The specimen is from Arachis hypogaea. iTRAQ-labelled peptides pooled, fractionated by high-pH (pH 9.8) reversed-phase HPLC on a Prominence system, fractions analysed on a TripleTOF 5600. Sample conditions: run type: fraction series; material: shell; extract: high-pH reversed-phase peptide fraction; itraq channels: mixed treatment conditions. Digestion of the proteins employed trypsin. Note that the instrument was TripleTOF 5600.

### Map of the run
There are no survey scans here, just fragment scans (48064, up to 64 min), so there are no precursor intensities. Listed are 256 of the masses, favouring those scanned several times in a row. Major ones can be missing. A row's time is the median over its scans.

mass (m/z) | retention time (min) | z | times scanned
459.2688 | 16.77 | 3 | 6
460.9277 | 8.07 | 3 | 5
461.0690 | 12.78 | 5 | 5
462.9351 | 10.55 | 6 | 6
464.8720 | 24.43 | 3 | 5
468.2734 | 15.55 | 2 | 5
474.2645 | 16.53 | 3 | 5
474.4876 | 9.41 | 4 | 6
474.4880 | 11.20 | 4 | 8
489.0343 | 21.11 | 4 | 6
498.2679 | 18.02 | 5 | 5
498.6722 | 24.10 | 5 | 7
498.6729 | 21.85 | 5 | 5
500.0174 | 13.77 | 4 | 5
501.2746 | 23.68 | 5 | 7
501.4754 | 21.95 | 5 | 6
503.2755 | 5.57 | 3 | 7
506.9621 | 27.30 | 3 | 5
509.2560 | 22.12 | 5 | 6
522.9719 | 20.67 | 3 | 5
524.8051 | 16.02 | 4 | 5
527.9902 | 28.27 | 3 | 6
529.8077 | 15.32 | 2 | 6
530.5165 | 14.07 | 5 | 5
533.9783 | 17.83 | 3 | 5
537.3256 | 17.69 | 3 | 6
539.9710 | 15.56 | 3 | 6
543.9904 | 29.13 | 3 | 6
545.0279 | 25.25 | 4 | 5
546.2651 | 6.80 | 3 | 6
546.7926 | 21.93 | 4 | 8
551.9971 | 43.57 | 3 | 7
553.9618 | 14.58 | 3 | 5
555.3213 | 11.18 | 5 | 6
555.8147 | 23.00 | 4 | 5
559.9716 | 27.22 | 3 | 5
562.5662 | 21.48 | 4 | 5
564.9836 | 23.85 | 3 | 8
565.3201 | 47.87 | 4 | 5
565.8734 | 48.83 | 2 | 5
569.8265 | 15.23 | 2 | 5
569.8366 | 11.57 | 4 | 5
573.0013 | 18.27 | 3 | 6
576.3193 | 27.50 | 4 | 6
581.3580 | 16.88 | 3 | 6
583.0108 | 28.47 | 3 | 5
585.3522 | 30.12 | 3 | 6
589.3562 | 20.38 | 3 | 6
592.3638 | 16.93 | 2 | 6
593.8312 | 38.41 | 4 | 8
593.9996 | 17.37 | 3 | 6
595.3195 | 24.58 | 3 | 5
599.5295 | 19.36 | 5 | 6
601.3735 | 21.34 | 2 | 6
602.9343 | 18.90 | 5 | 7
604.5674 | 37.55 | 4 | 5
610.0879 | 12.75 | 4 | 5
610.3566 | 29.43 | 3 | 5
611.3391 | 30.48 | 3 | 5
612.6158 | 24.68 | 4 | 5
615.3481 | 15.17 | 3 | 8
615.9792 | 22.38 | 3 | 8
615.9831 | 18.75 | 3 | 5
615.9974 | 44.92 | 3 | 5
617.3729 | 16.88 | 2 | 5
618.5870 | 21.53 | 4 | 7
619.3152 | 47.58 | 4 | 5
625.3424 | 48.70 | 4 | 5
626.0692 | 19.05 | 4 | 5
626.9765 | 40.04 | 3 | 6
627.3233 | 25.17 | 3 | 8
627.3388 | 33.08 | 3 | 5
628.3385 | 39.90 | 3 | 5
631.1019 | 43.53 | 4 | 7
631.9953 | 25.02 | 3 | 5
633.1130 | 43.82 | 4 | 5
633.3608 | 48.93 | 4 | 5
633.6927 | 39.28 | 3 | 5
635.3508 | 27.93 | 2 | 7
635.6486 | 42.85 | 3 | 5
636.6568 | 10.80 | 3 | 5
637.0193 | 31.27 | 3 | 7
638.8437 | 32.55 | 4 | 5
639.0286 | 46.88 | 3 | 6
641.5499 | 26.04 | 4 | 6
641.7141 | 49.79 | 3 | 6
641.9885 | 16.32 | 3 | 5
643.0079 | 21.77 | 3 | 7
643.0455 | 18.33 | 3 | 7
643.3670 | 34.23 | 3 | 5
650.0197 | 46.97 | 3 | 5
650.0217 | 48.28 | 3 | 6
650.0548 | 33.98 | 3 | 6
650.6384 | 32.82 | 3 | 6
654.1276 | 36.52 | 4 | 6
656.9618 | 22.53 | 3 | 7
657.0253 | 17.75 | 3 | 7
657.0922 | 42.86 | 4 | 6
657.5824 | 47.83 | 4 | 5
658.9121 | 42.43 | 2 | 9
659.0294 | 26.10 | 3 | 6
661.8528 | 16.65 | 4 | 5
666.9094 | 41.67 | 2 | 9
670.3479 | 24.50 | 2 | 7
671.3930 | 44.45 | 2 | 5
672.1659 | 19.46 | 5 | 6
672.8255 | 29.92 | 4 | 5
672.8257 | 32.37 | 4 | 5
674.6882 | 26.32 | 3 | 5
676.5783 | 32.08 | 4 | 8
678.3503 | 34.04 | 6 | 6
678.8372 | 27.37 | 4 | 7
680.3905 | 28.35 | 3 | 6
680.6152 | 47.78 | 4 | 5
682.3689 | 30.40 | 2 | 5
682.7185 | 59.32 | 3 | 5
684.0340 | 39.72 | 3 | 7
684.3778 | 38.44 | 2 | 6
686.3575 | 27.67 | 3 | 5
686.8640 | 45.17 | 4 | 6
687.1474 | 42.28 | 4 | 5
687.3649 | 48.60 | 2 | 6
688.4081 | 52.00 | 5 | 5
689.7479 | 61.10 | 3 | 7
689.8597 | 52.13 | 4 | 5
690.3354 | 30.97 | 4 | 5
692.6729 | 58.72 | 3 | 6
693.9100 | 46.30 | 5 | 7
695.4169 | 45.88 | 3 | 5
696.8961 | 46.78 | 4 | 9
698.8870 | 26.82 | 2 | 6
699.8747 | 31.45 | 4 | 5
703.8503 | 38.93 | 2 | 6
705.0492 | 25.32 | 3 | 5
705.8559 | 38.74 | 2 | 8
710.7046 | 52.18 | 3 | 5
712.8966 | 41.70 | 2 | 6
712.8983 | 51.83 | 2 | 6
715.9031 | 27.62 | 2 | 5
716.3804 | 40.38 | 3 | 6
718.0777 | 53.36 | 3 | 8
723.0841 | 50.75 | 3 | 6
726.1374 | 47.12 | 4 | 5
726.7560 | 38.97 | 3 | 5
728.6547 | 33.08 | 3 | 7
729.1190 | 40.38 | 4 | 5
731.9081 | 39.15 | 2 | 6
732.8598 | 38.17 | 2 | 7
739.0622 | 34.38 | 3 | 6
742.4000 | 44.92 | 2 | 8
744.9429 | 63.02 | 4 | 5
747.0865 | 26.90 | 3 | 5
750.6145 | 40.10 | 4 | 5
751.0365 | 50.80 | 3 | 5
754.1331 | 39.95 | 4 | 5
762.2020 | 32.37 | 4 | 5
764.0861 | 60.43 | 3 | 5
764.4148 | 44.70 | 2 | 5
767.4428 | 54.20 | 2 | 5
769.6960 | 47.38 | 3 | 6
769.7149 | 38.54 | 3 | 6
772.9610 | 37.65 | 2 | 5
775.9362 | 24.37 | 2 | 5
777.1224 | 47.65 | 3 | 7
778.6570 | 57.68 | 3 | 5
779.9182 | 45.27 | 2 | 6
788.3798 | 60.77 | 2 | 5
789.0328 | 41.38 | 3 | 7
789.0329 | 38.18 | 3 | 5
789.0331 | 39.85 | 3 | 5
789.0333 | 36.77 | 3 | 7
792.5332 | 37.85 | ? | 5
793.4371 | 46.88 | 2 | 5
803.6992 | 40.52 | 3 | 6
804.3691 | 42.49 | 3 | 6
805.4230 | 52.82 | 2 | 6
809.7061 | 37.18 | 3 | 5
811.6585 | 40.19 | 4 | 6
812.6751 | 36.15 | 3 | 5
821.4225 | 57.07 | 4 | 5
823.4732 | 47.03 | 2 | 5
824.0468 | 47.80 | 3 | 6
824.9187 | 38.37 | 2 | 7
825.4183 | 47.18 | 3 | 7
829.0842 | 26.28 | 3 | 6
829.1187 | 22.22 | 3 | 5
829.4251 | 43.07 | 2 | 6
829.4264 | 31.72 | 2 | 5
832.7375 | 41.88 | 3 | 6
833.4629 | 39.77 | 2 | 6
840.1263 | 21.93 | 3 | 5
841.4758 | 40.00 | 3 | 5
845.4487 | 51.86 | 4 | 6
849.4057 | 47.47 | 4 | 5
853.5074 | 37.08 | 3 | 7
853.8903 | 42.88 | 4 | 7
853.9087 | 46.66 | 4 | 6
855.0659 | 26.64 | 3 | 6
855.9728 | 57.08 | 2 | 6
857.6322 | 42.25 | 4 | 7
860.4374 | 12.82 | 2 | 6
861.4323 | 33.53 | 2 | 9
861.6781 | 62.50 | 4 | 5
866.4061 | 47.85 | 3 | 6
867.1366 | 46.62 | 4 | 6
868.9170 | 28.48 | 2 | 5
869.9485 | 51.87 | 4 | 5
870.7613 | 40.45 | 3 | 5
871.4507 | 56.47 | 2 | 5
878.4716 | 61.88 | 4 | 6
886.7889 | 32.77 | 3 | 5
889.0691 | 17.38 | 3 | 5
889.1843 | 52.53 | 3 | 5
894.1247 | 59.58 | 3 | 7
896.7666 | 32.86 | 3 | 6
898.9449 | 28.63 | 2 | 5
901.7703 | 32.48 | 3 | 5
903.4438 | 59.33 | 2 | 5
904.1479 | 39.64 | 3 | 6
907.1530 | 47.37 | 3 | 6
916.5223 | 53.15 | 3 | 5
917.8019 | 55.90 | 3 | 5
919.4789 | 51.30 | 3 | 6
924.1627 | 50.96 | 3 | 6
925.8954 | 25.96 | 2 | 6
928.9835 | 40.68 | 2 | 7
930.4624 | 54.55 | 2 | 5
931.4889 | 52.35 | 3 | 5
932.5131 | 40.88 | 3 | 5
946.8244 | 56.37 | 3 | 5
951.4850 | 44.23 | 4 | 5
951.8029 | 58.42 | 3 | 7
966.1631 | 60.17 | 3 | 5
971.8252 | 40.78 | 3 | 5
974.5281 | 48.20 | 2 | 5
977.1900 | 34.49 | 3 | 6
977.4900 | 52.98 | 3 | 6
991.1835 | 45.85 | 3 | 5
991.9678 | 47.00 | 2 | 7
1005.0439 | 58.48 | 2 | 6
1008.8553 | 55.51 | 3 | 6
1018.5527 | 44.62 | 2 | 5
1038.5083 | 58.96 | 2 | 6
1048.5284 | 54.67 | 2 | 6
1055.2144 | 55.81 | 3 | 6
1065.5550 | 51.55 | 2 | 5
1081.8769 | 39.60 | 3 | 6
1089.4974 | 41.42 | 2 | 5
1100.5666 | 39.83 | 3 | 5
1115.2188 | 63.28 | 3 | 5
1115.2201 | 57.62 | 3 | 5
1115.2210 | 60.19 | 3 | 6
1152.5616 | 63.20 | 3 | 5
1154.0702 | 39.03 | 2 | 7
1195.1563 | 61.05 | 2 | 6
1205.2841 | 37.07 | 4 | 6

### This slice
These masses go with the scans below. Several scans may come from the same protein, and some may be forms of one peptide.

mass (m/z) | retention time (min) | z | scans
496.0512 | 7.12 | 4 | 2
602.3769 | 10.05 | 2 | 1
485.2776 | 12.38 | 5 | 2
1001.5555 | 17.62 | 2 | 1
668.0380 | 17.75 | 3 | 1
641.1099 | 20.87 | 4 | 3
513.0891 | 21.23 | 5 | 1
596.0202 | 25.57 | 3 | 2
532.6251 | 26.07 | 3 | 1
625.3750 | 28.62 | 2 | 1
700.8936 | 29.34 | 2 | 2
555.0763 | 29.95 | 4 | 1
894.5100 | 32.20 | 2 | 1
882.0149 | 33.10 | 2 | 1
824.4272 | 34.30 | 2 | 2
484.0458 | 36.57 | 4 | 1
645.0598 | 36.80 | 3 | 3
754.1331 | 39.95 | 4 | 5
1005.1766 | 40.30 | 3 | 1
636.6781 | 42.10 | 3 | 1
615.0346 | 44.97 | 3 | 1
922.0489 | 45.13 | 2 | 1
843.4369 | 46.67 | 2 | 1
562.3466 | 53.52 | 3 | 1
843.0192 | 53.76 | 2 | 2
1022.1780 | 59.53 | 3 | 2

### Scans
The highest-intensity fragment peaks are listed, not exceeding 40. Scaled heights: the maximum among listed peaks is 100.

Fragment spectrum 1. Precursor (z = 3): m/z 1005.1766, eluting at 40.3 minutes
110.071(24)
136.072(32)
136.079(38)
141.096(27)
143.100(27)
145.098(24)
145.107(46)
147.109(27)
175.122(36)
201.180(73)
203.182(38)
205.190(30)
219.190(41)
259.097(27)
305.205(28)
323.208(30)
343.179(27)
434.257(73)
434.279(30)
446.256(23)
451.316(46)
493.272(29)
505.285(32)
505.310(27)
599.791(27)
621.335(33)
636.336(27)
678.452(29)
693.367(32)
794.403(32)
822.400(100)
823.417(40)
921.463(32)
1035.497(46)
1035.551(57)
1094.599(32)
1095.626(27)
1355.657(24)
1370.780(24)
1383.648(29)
Sequences that fit:
  (+304.21)-EAMGEVNYGAGFIEFSAEEAK(+304.21)R (very strong)
Source protein: Succinate-semialdehyde dehydrogenase (Ahy_A07g035935, A0A445CEU3)
Marked peaks: [(175.12, "y1"), (678.45, "y3"), (1094.60, "y7"), (621.34, "y8++"), (434.26, "b1"), (505.29, "b2"), (636.34, "b3"), (693.37, "b4"), (822.40, "b5"), (921.46, "b6"), (1035.50, "b7"), (1383.65, "b11"), (794.40, "a5"), (1355.66, "a11")]

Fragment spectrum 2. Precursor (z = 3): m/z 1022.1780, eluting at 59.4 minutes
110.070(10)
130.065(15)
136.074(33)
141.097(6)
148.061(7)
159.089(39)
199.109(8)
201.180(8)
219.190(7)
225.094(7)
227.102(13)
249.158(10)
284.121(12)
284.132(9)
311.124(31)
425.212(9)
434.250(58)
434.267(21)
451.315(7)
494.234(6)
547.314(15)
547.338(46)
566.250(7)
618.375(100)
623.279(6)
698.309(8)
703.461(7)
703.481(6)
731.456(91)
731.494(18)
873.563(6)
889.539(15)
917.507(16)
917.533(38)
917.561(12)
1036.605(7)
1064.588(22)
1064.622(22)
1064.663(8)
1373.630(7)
Sequences that fit:
  (+304.21)-EIALWFPEGPANWQSSLHSWIYE (strong)
Source protein: Nucleoside diphosphate kinase (Ahy_A09g045992, Q45W80)
Marked peaks: [(148.06, "y1"), (311.12, "y2"), (434.25, "b1"), (547.34, "b2"), (618.38, "b3"), (731.46, "b4"), (917.53, "b5"), (1064.62, "b6"), (703.46, "a4"), (889.54, "a5"), (1036.61, "a6"), (227.10, "internal PE"), (284.12, "internal PEG"), (425.21, "internal SSLH"), (110.07, "imm H"), (136.07, "imm Y"), (159.09, "imm W")]

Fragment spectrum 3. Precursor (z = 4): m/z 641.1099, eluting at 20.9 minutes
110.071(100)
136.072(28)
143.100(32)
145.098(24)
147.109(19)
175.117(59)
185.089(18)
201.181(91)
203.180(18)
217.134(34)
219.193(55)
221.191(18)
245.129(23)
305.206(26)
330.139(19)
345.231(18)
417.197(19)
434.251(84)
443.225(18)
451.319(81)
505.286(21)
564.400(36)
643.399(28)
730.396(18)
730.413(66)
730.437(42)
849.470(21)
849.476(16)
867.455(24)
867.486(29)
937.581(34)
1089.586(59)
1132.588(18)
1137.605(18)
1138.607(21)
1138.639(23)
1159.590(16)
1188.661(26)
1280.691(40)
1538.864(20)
Sequences that fit:
  (+304.21)-EAK(+304.21)PFIEDGVHSQNLIR (very strong)
Source protein: T-complex protein 1 subunit eta (Ahy_B07g088363, A0A444YEC9)
Marked peaks: [(175.12, "y1"), (643.40, "y5"), (730.41, "y6"), (867.49, "y7"), (1138.61, "y10"), (434.25, "b1"), (505.29, "b2"), (937.58, "b3"), (1538.86, "b8"), (1137.61, "b15++"), (849.47, "y7-H2O"), (330.14, "internal SQN"), (110.07, "imm H")]

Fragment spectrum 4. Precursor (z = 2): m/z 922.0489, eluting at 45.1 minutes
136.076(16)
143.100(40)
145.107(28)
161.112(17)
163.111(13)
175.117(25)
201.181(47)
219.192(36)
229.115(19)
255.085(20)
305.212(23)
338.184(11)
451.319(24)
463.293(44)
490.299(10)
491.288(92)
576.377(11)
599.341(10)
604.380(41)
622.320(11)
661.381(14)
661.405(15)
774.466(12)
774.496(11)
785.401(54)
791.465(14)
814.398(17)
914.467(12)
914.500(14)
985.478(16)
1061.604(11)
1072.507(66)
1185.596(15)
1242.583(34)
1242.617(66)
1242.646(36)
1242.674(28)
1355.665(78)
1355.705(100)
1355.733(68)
Sequences that fit:
  (+304.21)-FFLGIGIPGDAK(+304.21) (strong)
Source protein: Dolichyl-diphosphooligosaccharide--protein glycosyltransferase subunit 2 (Ahy_A06g027778, A0A445CPR3)
Marked peaks: [(451.32, "y1"), (791.47, "y5"), (599.34, "b2"), (305.21, "tag ion")]

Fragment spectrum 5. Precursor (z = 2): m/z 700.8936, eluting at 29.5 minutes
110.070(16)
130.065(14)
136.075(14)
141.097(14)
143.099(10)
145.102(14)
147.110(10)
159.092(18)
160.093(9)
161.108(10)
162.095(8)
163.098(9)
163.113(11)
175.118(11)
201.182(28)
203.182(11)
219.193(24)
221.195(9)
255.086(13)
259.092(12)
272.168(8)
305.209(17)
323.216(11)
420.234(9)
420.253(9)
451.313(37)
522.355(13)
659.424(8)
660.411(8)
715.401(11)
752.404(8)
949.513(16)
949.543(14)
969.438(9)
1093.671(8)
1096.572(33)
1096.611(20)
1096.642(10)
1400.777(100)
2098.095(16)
Sequences that fit:
  (+304.21)-FSFQLTTPR (strong)
Source protein: Dolichyl-diphosphooligosaccharide--protein glycosyltransferase subunit 2 (Ahy_A06g027778, A0A445CPR3)
Marked peaks: [(175.12, "y1"), (272.17, "y2"), (715.40, "y6"), (949.51, "y8"), (1400.78, "precursor")]

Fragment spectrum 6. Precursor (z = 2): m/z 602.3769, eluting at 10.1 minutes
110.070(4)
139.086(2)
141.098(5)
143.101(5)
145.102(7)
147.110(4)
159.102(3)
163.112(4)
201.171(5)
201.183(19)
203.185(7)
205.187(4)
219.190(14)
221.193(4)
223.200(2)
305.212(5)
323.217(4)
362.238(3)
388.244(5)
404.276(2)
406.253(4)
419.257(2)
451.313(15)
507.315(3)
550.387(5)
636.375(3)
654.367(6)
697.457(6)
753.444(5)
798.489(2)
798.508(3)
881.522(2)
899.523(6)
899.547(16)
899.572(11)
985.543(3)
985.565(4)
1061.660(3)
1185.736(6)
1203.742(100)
Sequences that fit:
  (+304.21)-TTLPVRGR (very weak)
Source protein: Uncharacterized protein (Ahy_B09g095725, A0A444XFZ3), if the peptide is right
Marked peaks: [(388.24, "y3"), (697.46, "y6"), (798.49, "y7"), (406.25, "b1"), (507.32, "b2"), (798.51, "b5-H2O"), (305.21, "tag ion")]

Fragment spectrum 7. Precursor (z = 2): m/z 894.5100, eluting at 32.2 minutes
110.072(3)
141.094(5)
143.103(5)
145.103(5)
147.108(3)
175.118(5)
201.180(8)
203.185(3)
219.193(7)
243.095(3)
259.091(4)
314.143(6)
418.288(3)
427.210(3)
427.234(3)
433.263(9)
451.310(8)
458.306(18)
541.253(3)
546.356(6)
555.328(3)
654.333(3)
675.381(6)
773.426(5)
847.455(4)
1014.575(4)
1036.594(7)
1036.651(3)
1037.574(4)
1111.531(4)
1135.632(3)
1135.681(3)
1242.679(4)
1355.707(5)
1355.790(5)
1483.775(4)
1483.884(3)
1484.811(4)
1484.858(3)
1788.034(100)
Sequences that fit:
  (+304.21)-QLEVLQAEN(+0.98)GLLR (strong)
Source protein: Uncharacterized protein (Ahy_B09g095725, A0A444XFZ3)
Marked peaks: [(175.12, "y1"), (458.31, "y4"), (773.43, "y7"), (1014.58, "y9"), (1242.68, "y11"), (433.26, "b1"), (546.36, "b2"), (1483.78, "b11-NH3")]

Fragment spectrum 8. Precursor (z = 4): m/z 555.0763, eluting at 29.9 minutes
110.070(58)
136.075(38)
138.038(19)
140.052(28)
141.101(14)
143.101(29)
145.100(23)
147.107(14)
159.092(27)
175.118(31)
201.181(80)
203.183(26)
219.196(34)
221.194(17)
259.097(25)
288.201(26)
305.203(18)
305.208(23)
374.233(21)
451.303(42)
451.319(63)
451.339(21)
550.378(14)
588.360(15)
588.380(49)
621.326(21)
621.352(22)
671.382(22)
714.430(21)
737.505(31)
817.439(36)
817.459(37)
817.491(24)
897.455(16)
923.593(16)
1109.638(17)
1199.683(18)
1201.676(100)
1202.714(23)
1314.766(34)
Sequences that fit:
  (+304.21)-K(+304.21)WYDLLMAHK(+304.21) (very strong)
Source protein: Succinate-semialdehyde dehydrogenase (Ahy_A07g035935, A0A445CEU3)
Marked peaks: [(451.32, "y1"), (588.38, "y2"), (737.51, "b1"), (923.59, "b2"), (1201.68, "b4"), (1314.77, "b5"), (714.43, "b6++"), (110.07, "imm H"), (136.08, "imm Y"), (159.09, "imm W")]

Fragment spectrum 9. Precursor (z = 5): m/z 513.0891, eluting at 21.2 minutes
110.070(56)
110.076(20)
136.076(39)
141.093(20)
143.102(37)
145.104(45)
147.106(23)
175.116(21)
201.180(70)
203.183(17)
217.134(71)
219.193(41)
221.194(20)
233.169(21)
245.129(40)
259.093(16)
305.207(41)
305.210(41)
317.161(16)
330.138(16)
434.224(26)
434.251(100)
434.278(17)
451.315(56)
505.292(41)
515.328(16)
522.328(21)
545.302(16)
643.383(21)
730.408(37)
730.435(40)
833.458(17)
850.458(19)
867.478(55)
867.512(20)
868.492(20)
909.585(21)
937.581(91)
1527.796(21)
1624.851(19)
Same neutral mass as scan 3, at another charge and at about the same time. The peaks in common include that scan's b1, b2, b3, y1, y6 and y7.
Sequences that fit:
  (+304.21)-EAK(+304.21)PFIEDGVHSQNLIR (very strong)
Source protein: T-complex protein 1 subunit eta (Ahy_B07g088363, A0A444YEC9)
Marked peaks: [(175.12, "y1"), (515.33, "y4"), (643.38, "y5"), (730.41, "y6"), (867.48, "y7"), (1527.80, "y13"), (1624.85, "y14"), (434.25, "b1"), (505.29, "b2"), (937.58, "b3"), (850.46, "y7-NH3"), (909.59, "a3"), (330.14, "internal SQN"), (110.07, "imm H"), (305.21, "tag ion")]

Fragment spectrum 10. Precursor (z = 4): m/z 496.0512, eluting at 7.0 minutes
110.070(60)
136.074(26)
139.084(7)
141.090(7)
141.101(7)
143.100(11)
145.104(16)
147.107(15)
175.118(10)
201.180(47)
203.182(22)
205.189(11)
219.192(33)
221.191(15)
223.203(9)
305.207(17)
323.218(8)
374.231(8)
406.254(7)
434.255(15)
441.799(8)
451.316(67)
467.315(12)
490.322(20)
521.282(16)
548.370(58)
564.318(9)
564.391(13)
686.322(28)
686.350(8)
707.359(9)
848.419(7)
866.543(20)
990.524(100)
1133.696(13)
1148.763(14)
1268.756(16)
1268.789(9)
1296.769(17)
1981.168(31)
Sequences that fit:
  (+304.21)-EK(+304.21)LPGYHPK(+304.21) (very strong)
Source protein: Dehydrin (Ahy_A07g036249, A0A445CFL9)
Marked peaks: [(451.32, "y1"), (548.37, "y2"), (434.26, "b1"), (866.54, "b2"), (490.32, "b3++"), (1133.70, "b5"), (1296.77, "b6"), (406.25, "a1"), (110.07, "imm H"), (136.07, "imm Y")]

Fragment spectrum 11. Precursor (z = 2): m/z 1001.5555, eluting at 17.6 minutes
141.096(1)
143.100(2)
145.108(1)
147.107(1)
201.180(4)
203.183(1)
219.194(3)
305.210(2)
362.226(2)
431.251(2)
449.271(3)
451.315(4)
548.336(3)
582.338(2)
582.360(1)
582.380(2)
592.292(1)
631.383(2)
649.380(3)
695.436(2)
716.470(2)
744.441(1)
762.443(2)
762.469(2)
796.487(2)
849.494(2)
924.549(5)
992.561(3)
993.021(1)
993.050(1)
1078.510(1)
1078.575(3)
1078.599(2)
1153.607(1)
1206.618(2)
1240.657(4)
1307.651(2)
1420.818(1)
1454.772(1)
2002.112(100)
Sequences that fit:
  (+304.21)-GSVTISNDGATIMK(+304.21) (very strong)
Source protein: T-complex protein 1 subunit eta (Ahy_B07g088363, A0A444YEC9)
Marked peaks: [(451.32, "y1"), (582.36, "y2"), (695.44, "y3"), (796.49, "y4"), (924.55, "y6"), (1153.61, "y8"), (1240.66, "y9"), (1454.77, "y11"), (449.27, "b2"), (548.34, "b3"), (649.38, "b4"), (762.47, "b5"), (849.49, "b6"), (1078.58, "b8"), (1206.62, "b10"), (1307.65, "b11"), (431.25, "b2-H2O"), (631.38, "b4-H2O"), (744.44, "b5-H2O"), (992.56, "precursor-H2O++"), (993.05, "precursor-NH3++"), (2002.11, "precursor"), (305.21, "tag ion")]

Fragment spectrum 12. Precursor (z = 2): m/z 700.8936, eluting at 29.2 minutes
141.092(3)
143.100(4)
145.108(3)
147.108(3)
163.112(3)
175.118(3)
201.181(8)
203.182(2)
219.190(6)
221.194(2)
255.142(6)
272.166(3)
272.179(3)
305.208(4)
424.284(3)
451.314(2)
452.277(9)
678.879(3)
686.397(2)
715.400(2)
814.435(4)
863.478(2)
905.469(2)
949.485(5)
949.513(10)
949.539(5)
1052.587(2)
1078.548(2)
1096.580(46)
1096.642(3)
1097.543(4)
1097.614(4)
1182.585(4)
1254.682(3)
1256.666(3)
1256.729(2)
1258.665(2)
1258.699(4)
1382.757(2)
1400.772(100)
The same precursor as scan 5 and at about the same time. The peaks in common include that scan's y1, y2, y6 and y8.
Sequences that fit:
  (+304.21)-FSFQLTTPR (strong)
Source protein: Dolichyl-diphosphooligosaccharide--protein glycosyltransferase subunit 2 (Ahy_A06g027778, A0A445CPR3)
Marked peaks: [(175.12, "y1"), (272.17, "y2"), (715.40, "y6"), (949.51, "y8"), (452.28, "b1"), (814.44, "b4"), (255.14, "y2-NH3"), (424.28, "a1"), (1400.77, "precursor"), (305.21, "tag ion")]

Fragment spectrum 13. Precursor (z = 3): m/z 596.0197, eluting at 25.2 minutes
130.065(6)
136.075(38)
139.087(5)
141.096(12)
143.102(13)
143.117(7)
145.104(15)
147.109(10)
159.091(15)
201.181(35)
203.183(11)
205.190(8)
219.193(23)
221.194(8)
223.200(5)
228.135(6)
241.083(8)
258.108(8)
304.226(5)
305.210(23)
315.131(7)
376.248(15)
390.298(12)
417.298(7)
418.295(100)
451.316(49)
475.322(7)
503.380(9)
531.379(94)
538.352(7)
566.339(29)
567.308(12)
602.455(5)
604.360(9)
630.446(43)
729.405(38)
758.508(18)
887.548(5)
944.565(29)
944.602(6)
Sequences that fit:
  (+304.21)-ILVQEGIYDK(+304.21) (very strong)
Source protein: Succinate-semialdehyde dehydrogenase (Ahy_A07g035935, A0A445CEU3)
Marked peaks: [(451.32, "y1"), (566.34, "y2"), (729.41, "y3"), (418.30, "b1"), (531.38, "b2"), (630.45, "b3"), (758.51, "b4"), (887.55, "b5"), (944.57, "b6"), (390.30, "a1"), (503.38, "a2"), (602.46, "a3"), (228.14, "internal VQ"), (258.11, "internal QE"), (315.13, "internal QEG"), (136.08, "imm Y"), (305.21, "tag ion")]

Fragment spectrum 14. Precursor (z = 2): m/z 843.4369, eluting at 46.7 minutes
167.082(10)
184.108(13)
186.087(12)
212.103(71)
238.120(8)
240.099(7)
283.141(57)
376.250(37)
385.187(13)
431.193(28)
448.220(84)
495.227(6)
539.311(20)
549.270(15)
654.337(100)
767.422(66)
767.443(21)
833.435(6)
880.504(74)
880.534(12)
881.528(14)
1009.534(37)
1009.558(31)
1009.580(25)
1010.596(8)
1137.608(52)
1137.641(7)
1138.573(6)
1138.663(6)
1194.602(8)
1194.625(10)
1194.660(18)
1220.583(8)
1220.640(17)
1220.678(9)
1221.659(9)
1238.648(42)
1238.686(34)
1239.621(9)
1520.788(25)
Sequences that fit:
  (+304.21)-AYDLLEQTPNAF (very strong)
Source protein: Cysteine synthase (Ahy_B04g072149, A0A444ZMJ6)
Marked peaks: [(448.22, "y4"), (549.27, "y5"), (376.25, "b1"), (539.31, "b2"), (654.34, "b3"), (767.42, "b4"), (880.50, "b5"), (1009.56, "b6"), (1137.61, "b7"), (1238.65, "b8"), (1520.79, "b11"), (431.19, "y4-NH3"), (1220.64, "b8-H2O"), (184.11, "internal PN-CO"), (186.09, "internal NA"), (212.10, "internal PN"), (283.14, "internal PNA")]

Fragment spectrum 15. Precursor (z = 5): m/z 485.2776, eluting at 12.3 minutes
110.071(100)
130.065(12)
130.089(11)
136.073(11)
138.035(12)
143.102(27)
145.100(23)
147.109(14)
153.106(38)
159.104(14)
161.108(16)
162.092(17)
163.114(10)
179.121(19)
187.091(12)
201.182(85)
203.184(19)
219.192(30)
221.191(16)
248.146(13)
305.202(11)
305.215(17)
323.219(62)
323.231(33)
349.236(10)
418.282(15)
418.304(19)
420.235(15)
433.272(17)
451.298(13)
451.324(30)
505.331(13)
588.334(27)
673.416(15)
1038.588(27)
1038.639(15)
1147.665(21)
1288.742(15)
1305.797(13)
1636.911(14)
Sequences that fit: not identified

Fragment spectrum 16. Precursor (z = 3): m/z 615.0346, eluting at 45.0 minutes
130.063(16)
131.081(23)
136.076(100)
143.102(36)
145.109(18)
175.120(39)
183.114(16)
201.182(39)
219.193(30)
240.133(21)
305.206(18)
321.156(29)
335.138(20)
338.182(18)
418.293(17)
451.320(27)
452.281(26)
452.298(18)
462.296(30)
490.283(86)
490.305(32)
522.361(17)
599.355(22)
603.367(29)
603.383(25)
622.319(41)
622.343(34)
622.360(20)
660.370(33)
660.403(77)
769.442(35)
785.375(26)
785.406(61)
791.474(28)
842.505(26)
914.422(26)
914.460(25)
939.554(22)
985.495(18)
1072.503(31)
Sequences that fit:
  (+304.21)-FFLGIGIPGDAK(+304.21) (strong)
Source protein: Dolichyl-diphosphooligosaccharide--protein glycosyltransferase subunit 2 (Ahy_A06g027778, A0A445CPR3)
Marked peaks: [(451.32, "y1"), (522.36, "y2"), (452.28, "b1"), (599.36, "b2"), (769.44, "b4"), (939.55, "b6")]

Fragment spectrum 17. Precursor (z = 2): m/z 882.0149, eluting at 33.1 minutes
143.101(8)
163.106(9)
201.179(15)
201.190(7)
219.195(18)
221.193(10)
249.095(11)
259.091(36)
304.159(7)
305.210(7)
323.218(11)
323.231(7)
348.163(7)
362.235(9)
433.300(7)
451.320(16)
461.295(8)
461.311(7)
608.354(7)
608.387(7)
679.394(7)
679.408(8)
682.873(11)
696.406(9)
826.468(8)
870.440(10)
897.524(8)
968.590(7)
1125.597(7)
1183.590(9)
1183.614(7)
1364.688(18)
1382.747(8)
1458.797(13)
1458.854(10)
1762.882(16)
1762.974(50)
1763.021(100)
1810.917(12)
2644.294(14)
Sequences that fit:
  (+304.21)-GVFAFAAVTSGK(+304.21) (strong)
Source protein: Dolichyl-diphosphooligosaccharide--protein glycosyltransferase subunit 2 (Ahy_A06g027778, A0A445CPR3)
Marked peaks: [(451.32, "y1"), (696.41, "y4"), (362.24, "b1"), (461.30, "b2"), (679.41, "b4"), (826.47, "b5"), (897.52, "b6"), (679.39, "y4-NH3"), (433.30, "a2"), (1763.02, "precursor")]

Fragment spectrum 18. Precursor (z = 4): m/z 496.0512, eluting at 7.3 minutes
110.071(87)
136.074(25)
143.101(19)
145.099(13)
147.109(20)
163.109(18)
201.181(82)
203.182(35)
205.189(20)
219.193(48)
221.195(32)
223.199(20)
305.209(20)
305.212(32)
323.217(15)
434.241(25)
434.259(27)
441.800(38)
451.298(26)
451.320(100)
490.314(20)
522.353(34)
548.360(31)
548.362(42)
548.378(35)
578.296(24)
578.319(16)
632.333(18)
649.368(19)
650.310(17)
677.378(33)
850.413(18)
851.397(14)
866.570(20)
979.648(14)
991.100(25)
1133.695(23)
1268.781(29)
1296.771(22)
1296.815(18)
The same precursor as scan 10 and at about the same time. Shared peaks include scan 10's b1, b3++, b5, b6, y1 and y2.
Sequences that fit:
  (+304.21)-EK(+304.21)LPGYHPK(+304.21) (very strong)
Source protein: Dehydrin (Ahy_A07g036249, A0A445CFL9)
Marked peaks: [(451.32, "y1"), (548.38, "y2"), (434.26, "b1"), (866.57, "b2"), (979.65, "b3"), (490.31, "b3++"), (1133.70, "b5"), (1296.77, "b6"), (1268.78, "a6"), (110.07, "imm H"), (136.07, "imm Y"), (305.21, "tag ion")]

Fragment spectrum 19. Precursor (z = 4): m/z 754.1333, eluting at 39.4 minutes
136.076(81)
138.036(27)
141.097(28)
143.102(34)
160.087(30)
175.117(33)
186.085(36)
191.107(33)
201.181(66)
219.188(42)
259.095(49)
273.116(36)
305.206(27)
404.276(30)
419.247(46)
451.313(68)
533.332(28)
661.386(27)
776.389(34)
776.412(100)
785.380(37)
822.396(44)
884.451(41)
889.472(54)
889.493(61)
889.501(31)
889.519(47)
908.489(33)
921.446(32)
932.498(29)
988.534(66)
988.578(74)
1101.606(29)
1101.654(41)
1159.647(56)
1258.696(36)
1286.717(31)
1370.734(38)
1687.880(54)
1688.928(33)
Sequences that fit:
  (+304.21)-EAMGEVNYGAGFIEFSAEEAK(+304.21)R (weak)
Source protein: Succinate-semialdehyde dehydrogenase (Ahy_A07g035935, A0A445CEU3), if the peptide is right
Marked peaks: [(175.12, "y1"), (1370.73, "y9"), (1687.88, "y12"), (908.49, "y14++"), (822.40, "b5"), (136.08, "imm Y")]

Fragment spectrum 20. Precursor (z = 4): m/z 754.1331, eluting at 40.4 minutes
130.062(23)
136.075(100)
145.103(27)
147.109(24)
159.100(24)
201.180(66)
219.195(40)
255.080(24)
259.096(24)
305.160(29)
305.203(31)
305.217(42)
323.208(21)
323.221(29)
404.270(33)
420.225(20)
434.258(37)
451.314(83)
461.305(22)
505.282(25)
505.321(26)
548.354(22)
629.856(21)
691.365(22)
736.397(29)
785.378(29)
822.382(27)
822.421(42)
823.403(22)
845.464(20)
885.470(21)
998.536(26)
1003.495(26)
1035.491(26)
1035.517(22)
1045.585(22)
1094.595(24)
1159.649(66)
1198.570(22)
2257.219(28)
The same neutral mass as scan 1, in a different charge state and at about the same time. Shared peaks include scan 1's b1, b5, b7 and y7.
Sequences that fit:
  (+304.21)-EAMGEVNYGAGFIEFSAEEAK(+304.21)R (weak)
Source protein: Succinate-semialdehyde dehydrogenase (Ahy_A07g035935, A0A445CEU3), if the peptide is right
Marked peaks: [(1094.60, "y7"), (434.26, "b1"), (822.38, "b5"), (1035.52, "b7"), (1198.57, "b8"), (136.08, "imm Y")]

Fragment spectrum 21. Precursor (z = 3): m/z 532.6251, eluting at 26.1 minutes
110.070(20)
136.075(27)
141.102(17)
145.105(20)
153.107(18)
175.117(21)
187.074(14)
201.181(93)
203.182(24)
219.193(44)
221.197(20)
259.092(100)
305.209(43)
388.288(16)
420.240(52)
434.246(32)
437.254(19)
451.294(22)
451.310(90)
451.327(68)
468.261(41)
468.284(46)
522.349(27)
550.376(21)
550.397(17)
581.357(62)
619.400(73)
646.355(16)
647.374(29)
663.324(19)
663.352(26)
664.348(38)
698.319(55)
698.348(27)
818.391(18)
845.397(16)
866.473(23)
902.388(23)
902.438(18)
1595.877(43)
Sequences that fit:
  (+304.21)-YLM(+15.99)DDSVK(+304.21) at M+1 (very weak)
  (+304.21)-DDVGQQLVVYR (very weak)
Different peptides fit this precursor.
Marked peaks under the best match: [(451.31, "y1"), (550.38, "y2"), (434.25, "y5++"), (468.28, "b1"), (581.36, "b2"), (619.40, "y3-H2O"), (136.08, "imm Y"), (305.21, "tag ion")]

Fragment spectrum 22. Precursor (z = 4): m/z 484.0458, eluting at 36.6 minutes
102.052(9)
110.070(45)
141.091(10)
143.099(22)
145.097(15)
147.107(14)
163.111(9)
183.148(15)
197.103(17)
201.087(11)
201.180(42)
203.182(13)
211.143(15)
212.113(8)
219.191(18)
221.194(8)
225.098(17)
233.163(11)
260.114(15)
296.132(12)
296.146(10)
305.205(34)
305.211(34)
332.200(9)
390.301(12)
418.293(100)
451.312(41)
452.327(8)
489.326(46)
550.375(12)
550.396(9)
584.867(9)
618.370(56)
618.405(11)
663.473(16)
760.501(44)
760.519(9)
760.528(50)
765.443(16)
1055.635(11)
Sequences that fit:
  (+304.21)-IAEFLASHPLVK(+304.21) (very strong)
Source protein: Cystathionine beta-lyase, chloroplastic (Ahy_A06g026877, A0A445CM19)
Marked peaks: [(451.31, "y1"), (550.40, "y2"), (663.47, "y3"), (760.52, "y4"), (1055.64, "y7"), (584.87, "y8++"), (418.29, "b1"), (489.33, "b2"), (618.37, "b3"), (765.44, "b4"), (390.30, "a1"), (183.15, "internal PL-CO"), (197.10, "internal SH-CO"), (201.09, "internal AE"), (211.14, "internal PL"), (225.10, "internal SH"), (296.13, "internal ASH"), (110.07, "imm H"), (305.21, "tag ion")]

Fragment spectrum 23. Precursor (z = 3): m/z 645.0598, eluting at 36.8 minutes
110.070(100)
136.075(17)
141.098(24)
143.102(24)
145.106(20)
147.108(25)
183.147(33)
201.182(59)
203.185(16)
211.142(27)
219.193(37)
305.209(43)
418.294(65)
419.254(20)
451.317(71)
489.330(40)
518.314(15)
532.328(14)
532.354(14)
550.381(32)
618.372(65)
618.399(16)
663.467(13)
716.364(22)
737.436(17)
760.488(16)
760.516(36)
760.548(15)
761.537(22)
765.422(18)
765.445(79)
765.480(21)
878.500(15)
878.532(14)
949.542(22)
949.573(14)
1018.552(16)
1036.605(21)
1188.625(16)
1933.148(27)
The same neutral mass as scan 22, in a different charge state and at about the same time. Recurring here: that scan's b1, b2, b3, b4, y1, y3 and y4.
Sequences that fit:
  (+304.21)-IAEFLASHPLVK(+304.21) (very strong)
Source protein: Cystathionine beta-lyase, chloroplastic (Ahy_A06g026877, A0A445CM19)
Marked peaks: [(451.32, "y1"), (550.38, "y2"), (663.47, "y3"), (760.52, "y4"), (418.29, "b1"), (489.33, "b2"), (618.37, "b3"), (765.45, "b4"), (878.53, "b5"), (949.57, "b6"), (1036.61, "b7"), (183.15, "internal PL-CO"), (211.14, "internal PL"), (110.07, "imm H"), (305.21, "tag ion")]

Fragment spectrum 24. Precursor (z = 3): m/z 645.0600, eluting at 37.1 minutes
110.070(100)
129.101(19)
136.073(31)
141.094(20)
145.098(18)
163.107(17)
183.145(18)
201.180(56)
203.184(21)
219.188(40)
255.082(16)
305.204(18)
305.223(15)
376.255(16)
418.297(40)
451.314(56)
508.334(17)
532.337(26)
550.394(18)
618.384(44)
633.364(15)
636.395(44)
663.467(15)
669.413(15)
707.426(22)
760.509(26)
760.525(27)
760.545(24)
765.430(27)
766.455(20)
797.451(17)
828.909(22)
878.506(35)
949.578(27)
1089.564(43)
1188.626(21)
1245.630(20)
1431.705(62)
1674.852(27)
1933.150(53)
The same precursor as scan 23 and at about the same time. Recurring here: that scan's b1, b3, b4, b6, y1, y2, y3 and y4.
Sequences that fit:
  (+304.21)-IAEFLASHPLVK(+304.21) (very strong)
Source protein: Cystathionine beta-lyase, chloroplastic (Ahy_A06g026877, A0A445CM19)
Marked peaks: [(451.31, "y1"), (550.39, "y2"), (663.47, "y3"), (760.53, "y4"), (418.30, "b1"), (618.38, "b3"), (765.43, "b4"), (949.58, "b6"), (110.07, "imm H")]

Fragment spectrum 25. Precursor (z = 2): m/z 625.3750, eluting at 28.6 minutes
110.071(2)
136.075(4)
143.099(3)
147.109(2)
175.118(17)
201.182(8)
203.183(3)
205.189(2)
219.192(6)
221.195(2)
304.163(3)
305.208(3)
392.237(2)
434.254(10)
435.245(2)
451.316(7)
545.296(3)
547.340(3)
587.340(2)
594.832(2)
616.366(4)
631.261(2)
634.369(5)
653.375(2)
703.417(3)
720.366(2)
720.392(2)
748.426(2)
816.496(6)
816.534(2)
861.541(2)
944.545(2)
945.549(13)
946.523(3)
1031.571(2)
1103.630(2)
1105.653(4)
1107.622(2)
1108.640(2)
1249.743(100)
Sequences that fit: unassigned

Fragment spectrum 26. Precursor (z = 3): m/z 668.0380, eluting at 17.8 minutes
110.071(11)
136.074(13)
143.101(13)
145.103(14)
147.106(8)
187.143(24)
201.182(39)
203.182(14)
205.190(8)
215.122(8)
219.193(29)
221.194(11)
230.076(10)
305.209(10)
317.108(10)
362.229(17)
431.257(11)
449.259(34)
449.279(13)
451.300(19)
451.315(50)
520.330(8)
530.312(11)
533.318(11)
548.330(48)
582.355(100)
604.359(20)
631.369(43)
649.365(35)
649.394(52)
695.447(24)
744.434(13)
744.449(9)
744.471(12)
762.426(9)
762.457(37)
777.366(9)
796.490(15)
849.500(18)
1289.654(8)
The same neutral mass as scan 11, in a different charge state and at about the same time. The peaks in common include that scan's b3, b4, b5, b6, y1, y2, y3 and y4.
Sequences that fit:
  (+304.21)-GSVTISNDGATIMK(+304.21) (very strong)
Source protein: T-complex protein 1 subunit eta (Ahy_B07g088363, A0A444YEC9)
Marked peaks: [(451.32, "y1"), (582.36, "y2"), (695.45, "y3"), (796.49, "y4"), (362.23, "b1"), (449.26, "b2"), (548.33, "b3"), (649.39, "b4"), (762.46, "b5"), (849.50, "b6"), (431.26, "b2-H2O"), (530.31, "b3-H2O"), (631.37, "b4-H2O"), (744.45, "b5-H2O"), (1289.65, "b11-H2O"), (520.33, "a3"), (230.08, "internal ND"), (317.11, "internal SND"), (305.21, "tag ion")]

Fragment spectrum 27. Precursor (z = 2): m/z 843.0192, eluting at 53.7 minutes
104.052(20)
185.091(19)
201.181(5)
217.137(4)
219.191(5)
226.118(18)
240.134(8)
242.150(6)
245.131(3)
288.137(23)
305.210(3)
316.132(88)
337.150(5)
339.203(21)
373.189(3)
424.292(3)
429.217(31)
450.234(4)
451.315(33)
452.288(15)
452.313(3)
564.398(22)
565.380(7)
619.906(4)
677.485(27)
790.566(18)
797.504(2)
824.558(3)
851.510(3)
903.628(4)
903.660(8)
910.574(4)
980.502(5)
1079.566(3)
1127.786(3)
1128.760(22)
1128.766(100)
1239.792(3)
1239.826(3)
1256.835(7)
Sequences that fit:
  (+42.01)-AAMLQPQIILLK(+304.21) (very strong)
Source protein: T-complex protein 1 subunit eta (Ahy_B07g088363, A0A444YEC9)
Marked peaks: [(451.32, "y1"), (564.40, "y2"), (677.49, "y3"), (790.57, "y4"), (903.66, "y5"), (1128.77, "y7"), (1256.84, "y8"), (185.09, "b2"), (316.13, "b3"), (429.22, "b4"), (1239.79, "y8-NH3"), (288.14, "a3"), (217.14, "internal ML-CO"), (226.12, "internal QP"), (242.15, "internal LQ"), (245.13, "internal ML"), (339.20, "internal LQP"), (373.19, "internal MLQ"), (452.29, "internal PQII"), (104.05, "imm M"), (305.21, "tag ion")]

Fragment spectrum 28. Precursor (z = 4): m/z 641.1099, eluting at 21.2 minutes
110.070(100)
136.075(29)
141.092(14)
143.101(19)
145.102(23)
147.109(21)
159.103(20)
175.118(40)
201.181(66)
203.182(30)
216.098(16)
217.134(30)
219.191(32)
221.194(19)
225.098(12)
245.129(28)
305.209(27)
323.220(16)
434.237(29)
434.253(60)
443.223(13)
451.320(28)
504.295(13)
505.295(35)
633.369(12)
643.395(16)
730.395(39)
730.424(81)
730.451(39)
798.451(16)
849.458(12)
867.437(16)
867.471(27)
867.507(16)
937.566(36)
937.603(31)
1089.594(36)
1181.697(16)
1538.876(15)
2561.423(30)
Same precursor as scan 3 and at about the same time. Shared peaks include scan 3's b1, b2, b8, y1, y5, y6 and y7.
Sequences that fit:
  (+304.21)-EAK(+304.21)PFIEDGVHSQNLIR (very strong)
Source protein: T-complex protein 1 subunit eta (Ahy_B07g088363, A0A444YEC9)
Marked peaks: [(175.12, "y1"), (643.40, "y5"), (730.42, "y6"), (867.47, "y7"), (434.24, "y7++"), (434.25, "b1"), (505.30, "b2"), (937.60, "b3"), (1181.70, "b5"), (1538.88, "b8"), (798.45, "b9++"), (849.46, "y7-H2O"), (216.10, "internal SQ"), (217.13, "internal PF-CO"), (225.10, "internal HS"), (245.13, "internal PF"), (443.22, "internal SQNL"), (110.07, "imm H")]

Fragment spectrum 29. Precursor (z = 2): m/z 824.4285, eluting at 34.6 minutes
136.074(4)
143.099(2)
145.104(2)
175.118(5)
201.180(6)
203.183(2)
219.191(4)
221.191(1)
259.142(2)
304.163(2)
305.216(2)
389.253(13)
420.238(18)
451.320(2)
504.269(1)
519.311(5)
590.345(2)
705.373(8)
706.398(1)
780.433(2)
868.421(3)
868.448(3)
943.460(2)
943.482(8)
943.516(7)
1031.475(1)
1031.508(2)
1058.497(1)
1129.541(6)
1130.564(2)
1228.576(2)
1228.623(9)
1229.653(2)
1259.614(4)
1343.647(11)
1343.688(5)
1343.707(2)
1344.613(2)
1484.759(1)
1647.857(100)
Sequences that fit:
  (+304.21)-DVADYYIDLTR (very strong)
Source protein: FAD-binding PCMH-type domain-containing protein (Ahy_Scaffold6g107927, A0A444WNX9)
Marked peaks: [(175.12, "y1"), (389.25, "y3"), (504.27, "y4"), (780.43, "y6"), (943.48, "y7"), (1058.50, "y8"), (1129.54, "y9"), (1228.62, "y10"), (420.24, "b1"), (519.31, "b2"), (590.35, "b3"), (705.37, "b4"), (868.45, "b5"), (1031.51, "b6"), (1259.61, "b8"), (259.14, "y2-NH3"), (1647.86, "precursor"), (136.07, "imm Y")]

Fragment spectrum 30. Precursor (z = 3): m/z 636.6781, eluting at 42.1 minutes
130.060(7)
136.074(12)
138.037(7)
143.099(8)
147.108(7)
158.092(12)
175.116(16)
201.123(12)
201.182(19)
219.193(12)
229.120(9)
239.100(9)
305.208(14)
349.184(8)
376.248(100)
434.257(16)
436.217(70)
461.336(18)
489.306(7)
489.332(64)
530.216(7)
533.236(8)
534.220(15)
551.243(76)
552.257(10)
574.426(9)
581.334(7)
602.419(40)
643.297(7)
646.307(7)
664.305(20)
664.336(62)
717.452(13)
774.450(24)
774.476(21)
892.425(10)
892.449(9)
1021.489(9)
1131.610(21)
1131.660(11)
Sequences that fit:
  (+304.21)-ALIN(+0.98)GLEDILN(+0.98)SSSR (very strong)
Source protein: Factor of DNA methylation (Ahy_B09g094640, A0A444XBT6)
Marked peaks: [(175.12, "y1"), (349.18, "y3"), (436.22, "y4"), (551.24, "y5"), (664.34, "y6"), (892.45, "y8"), (1021.49, "y9"), (376.25, "b1"), (489.33, "b2"), (602.42, "b3"), (717.45, "b4"), (774.48, "b5"), (1131.61, "b8"), (158.09, "y1-NH3"), (533.24, "y5-H2O"), (534.22, "y5-NH3"), (646.31, "y6-H2O"), (461.34, "a2"), (574.43, "a3"), (201.12, "internal IN(+0.98)-CO"), (229.12, "internal IN(+0.98)")]

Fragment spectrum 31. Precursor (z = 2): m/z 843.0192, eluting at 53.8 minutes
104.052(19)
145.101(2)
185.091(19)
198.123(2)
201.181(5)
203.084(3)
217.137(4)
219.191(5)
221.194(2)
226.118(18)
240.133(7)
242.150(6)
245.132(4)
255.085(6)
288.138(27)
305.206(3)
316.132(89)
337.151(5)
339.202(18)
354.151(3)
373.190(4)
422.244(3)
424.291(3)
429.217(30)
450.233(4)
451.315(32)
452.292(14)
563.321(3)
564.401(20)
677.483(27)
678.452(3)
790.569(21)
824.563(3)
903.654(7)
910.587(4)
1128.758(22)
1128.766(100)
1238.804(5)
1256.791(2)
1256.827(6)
The same precursor as scan 27 and at about the same time. Recurring here: scan 27's b4, y1, y2, y3, y4, y5, y7 and y8.
Sequences that fit:
  (+42.01)-AAMLQPQIILLK(+304.21) (very strong)
Source protein: T-complex protein 1 subunit eta (Ahy_B07g088363, A0A444YEC9)
Marked peaks: [(451.32, "y1"), (564.40, "y2"), (677.48, "y3"), (790.57, "y4"), (903.65, "y5"), (1128.77, "y7"), (1256.83, "y8"), (185.09, "b2"), (316.13, "b3"), (429.22, "b4"), (288.14, "a3"), (198.12, "internal QP-CO"), (203.08, "internal AM"), (217.14, "internal ML-CO"), (226.12, "internal QP"), (242.15, "internal LQ"), (245.13, "internal ML"), (339.20, "internal LQP"), (373.19, "internal MLQ"), (678.45, "internal PQIILL"), (104.05, "imm M")]

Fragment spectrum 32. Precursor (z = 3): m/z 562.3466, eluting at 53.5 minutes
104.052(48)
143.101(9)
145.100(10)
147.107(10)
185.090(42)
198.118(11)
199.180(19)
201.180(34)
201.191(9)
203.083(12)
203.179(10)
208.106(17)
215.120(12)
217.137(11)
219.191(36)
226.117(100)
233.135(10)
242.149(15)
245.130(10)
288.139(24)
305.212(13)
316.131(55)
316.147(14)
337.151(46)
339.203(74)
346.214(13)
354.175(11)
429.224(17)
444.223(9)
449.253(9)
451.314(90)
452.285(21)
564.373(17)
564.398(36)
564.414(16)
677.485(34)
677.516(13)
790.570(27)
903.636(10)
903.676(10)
Same neutral mass as scan 27, in a different charge state and at about the same time. Shared peaks include scan 27's b2, b3, b4, y1, y2, y3 and y4.
Sequences that fit:
  (+42.01)-AAMLQPQIILLK(+304.21) (very strong)
Source protein: T-complex protein 1 subunit eta (Ahy_B07g088363, A0A444YEC9)
Marked peaks: [(451.31, "y1"), (564.40, "y2"), (677.49, "y3"), (790.57, "y4"), (903.64, "y5"), (185.09, "b2"), (316.13, "b3"), (429.22, "b4"), (288.14, "a3"), (339.20, "internal LQP"), (354.18, "internal QPQ"), (444.22, "internal AMLQ"), (452.29, "internal PQII"), (104.05, "imm M"), (305.21, "tag ion")]

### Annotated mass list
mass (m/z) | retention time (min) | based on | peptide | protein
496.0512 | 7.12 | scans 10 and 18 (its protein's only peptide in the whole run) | (+304.21)-EK(+304.21)LPGYHPK(+304.21) | Dehydrin (A0A445CFL9) (rests on one peptide)
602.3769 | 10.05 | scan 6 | (+304.21)-TTLPVRGR (only a guess) | Uncharacterized protein (A0A444XFZ3), if the peptide is right
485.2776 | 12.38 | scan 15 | unlabelled | -
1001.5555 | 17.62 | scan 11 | (+304.21)-GSVTISNDGATIMK(+304.21) | T-complex protein 1 subunit eta (A0A444YEC9)
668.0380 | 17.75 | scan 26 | (+304.21)-GSVTISNDGATIMK(+304.21) | T-complex protein 1 subunit eta (A0A444YEC9)
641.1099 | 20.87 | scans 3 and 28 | (+304.21)-EAK(+304.21)PFIEDGVHSQNLIR | T-complex protein 1 subunit eta (A0A444YEC9)
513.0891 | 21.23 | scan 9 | (+304.21)-EAK(+304.21)PFIEDGVHSQNLIR | T-complex protein 1 subunit eta (A0A444YEC9)
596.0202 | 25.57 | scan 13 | (+304.21)-ILVQEGIYDK(+304.21) | Succinate-semialdehyde dehydrogenase (A0A445CEU3)
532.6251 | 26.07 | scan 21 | (+304.21)-YLM(+15.99)DDSVK(+304.21) at M+1 (only a guess) | -
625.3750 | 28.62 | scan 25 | unlabelled | -
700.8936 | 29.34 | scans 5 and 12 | (+304.21)-FSFQLTTPR | Dolichyl-diphosphooligosaccharide--protein glycosyltransferase subunit 2 (A0A445CPR3)
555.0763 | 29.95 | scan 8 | (+304.21)-K(+304.21)WYDLLMAHK(+304.21) | Succinate-semialdehyde dehydrogenase (A0A445CEU3)
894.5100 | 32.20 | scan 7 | (+304.21)-QLEVLQAEN(+0.98)GLLR | Uncharacterized protein (A0A444XFZ3)
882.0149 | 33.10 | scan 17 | (+304.21)-GVFAFAAVTSGK(+304.21) | Dolichyl-diphosphooligosaccharide--protein glycosyltransferase subunit 2 (A0A445CPR3)
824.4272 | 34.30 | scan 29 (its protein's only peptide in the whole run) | (+304.21)-DVADYYIDLTR | FAD-binding PCMH-type domain-containing protein (A0A444WNX9) (rests on one peptide)
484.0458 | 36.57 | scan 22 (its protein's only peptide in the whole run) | (+304.21)-IAEFLASHPLVK(+304.21) | Cystathionine beta-lyase, chloroplastic (A0A445CM19) (rests on one peptide)
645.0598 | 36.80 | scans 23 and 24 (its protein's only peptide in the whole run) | (+304.21)-IAEFLASHPLVK(+304.21) | Cystathionine beta-lyase, chloroplastic (A0A445CM19) (rests on one peptide)
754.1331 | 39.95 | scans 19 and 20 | (+304.21)-EAMGEVNYGAGFIEFSAEEAK(+304.21)R (uncertain) | Succinate-semialdehyde dehydrogenase (A0A445CEU3), if the peptide is right
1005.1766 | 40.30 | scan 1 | (+304.21)-EAMGEVNYGAGFIEFSAEEAK(+304.21)R | Succinate-semialdehyde dehydrogenase (A0A445CEU3)
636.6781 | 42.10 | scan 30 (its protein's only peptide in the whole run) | (+304.21)-ALIN(+0.98)GLEDILN(+0.98)SSSR | Factor of DNA methylation (A0A444XBT6) (rests on one peptide)
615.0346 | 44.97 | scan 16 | (+304.21)-FFLGIGIPGDAK(+304.21) | Dolichyl-diphosphooligosaccharide--protein glycosyltransferase subunit 2 (A0A445CPR3)
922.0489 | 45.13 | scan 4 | (+304.21)-FFLGIGIPGDAK(+304.21) | Dolichyl-diphosphooligosaccharide--protein glycosyltransferase subunit 2 (A0A445CPR3)
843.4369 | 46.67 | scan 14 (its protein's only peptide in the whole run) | (+304.21)-AYDLLEQTPNAF | Cysteine synthase (A0A444ZMJ6) (rests on one peptide)
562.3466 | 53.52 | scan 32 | (+42.01)-AAMLQPQIILLK(+304.21) | T-complex protein 1 subunit eta (A0A444YEC9)
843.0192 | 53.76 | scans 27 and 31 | (+42.01)-AAMLQPQIILLK(+304.21) | T-complex protein 1 subunit eta (A0A444YEC9)
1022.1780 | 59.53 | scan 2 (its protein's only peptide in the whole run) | (+304.21)-EIALWFPEGPANWQSSLHSWIYE | Nucleoside diphosphate kinase (Q45W80) (rests on one peptide)

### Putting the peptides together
- Scans 1, 8 and 13: 3 peptides of Succinate-semialdehyde dehydrogenase (Ahy_A07g035935, A0A445CEU3). These scans cover residues 131-140, 157-178 and 348-357 of its 539 residues. Scans 19 and 20 may belong here too.
- Scans 3, 9, 11, 26, 27, 28, 31 and 32: 3 peptides of T-complex protein 1 subunit eta (Ahy_B07g088363, A0A444YEC9). These scans cover residues 2-13, 57-70 and 110-126 of its 585 residues.
- Scans 4, 5, 12, 16 and 17: 3 peptides of Dolichyl-diphosphooligosaccharide--protein glycosyltransferase subunit 2 (Ahy_A06g027778, A0A445CPR3). These scans cover residues 261-272, 286-297 and 484-492 of its 710 residues.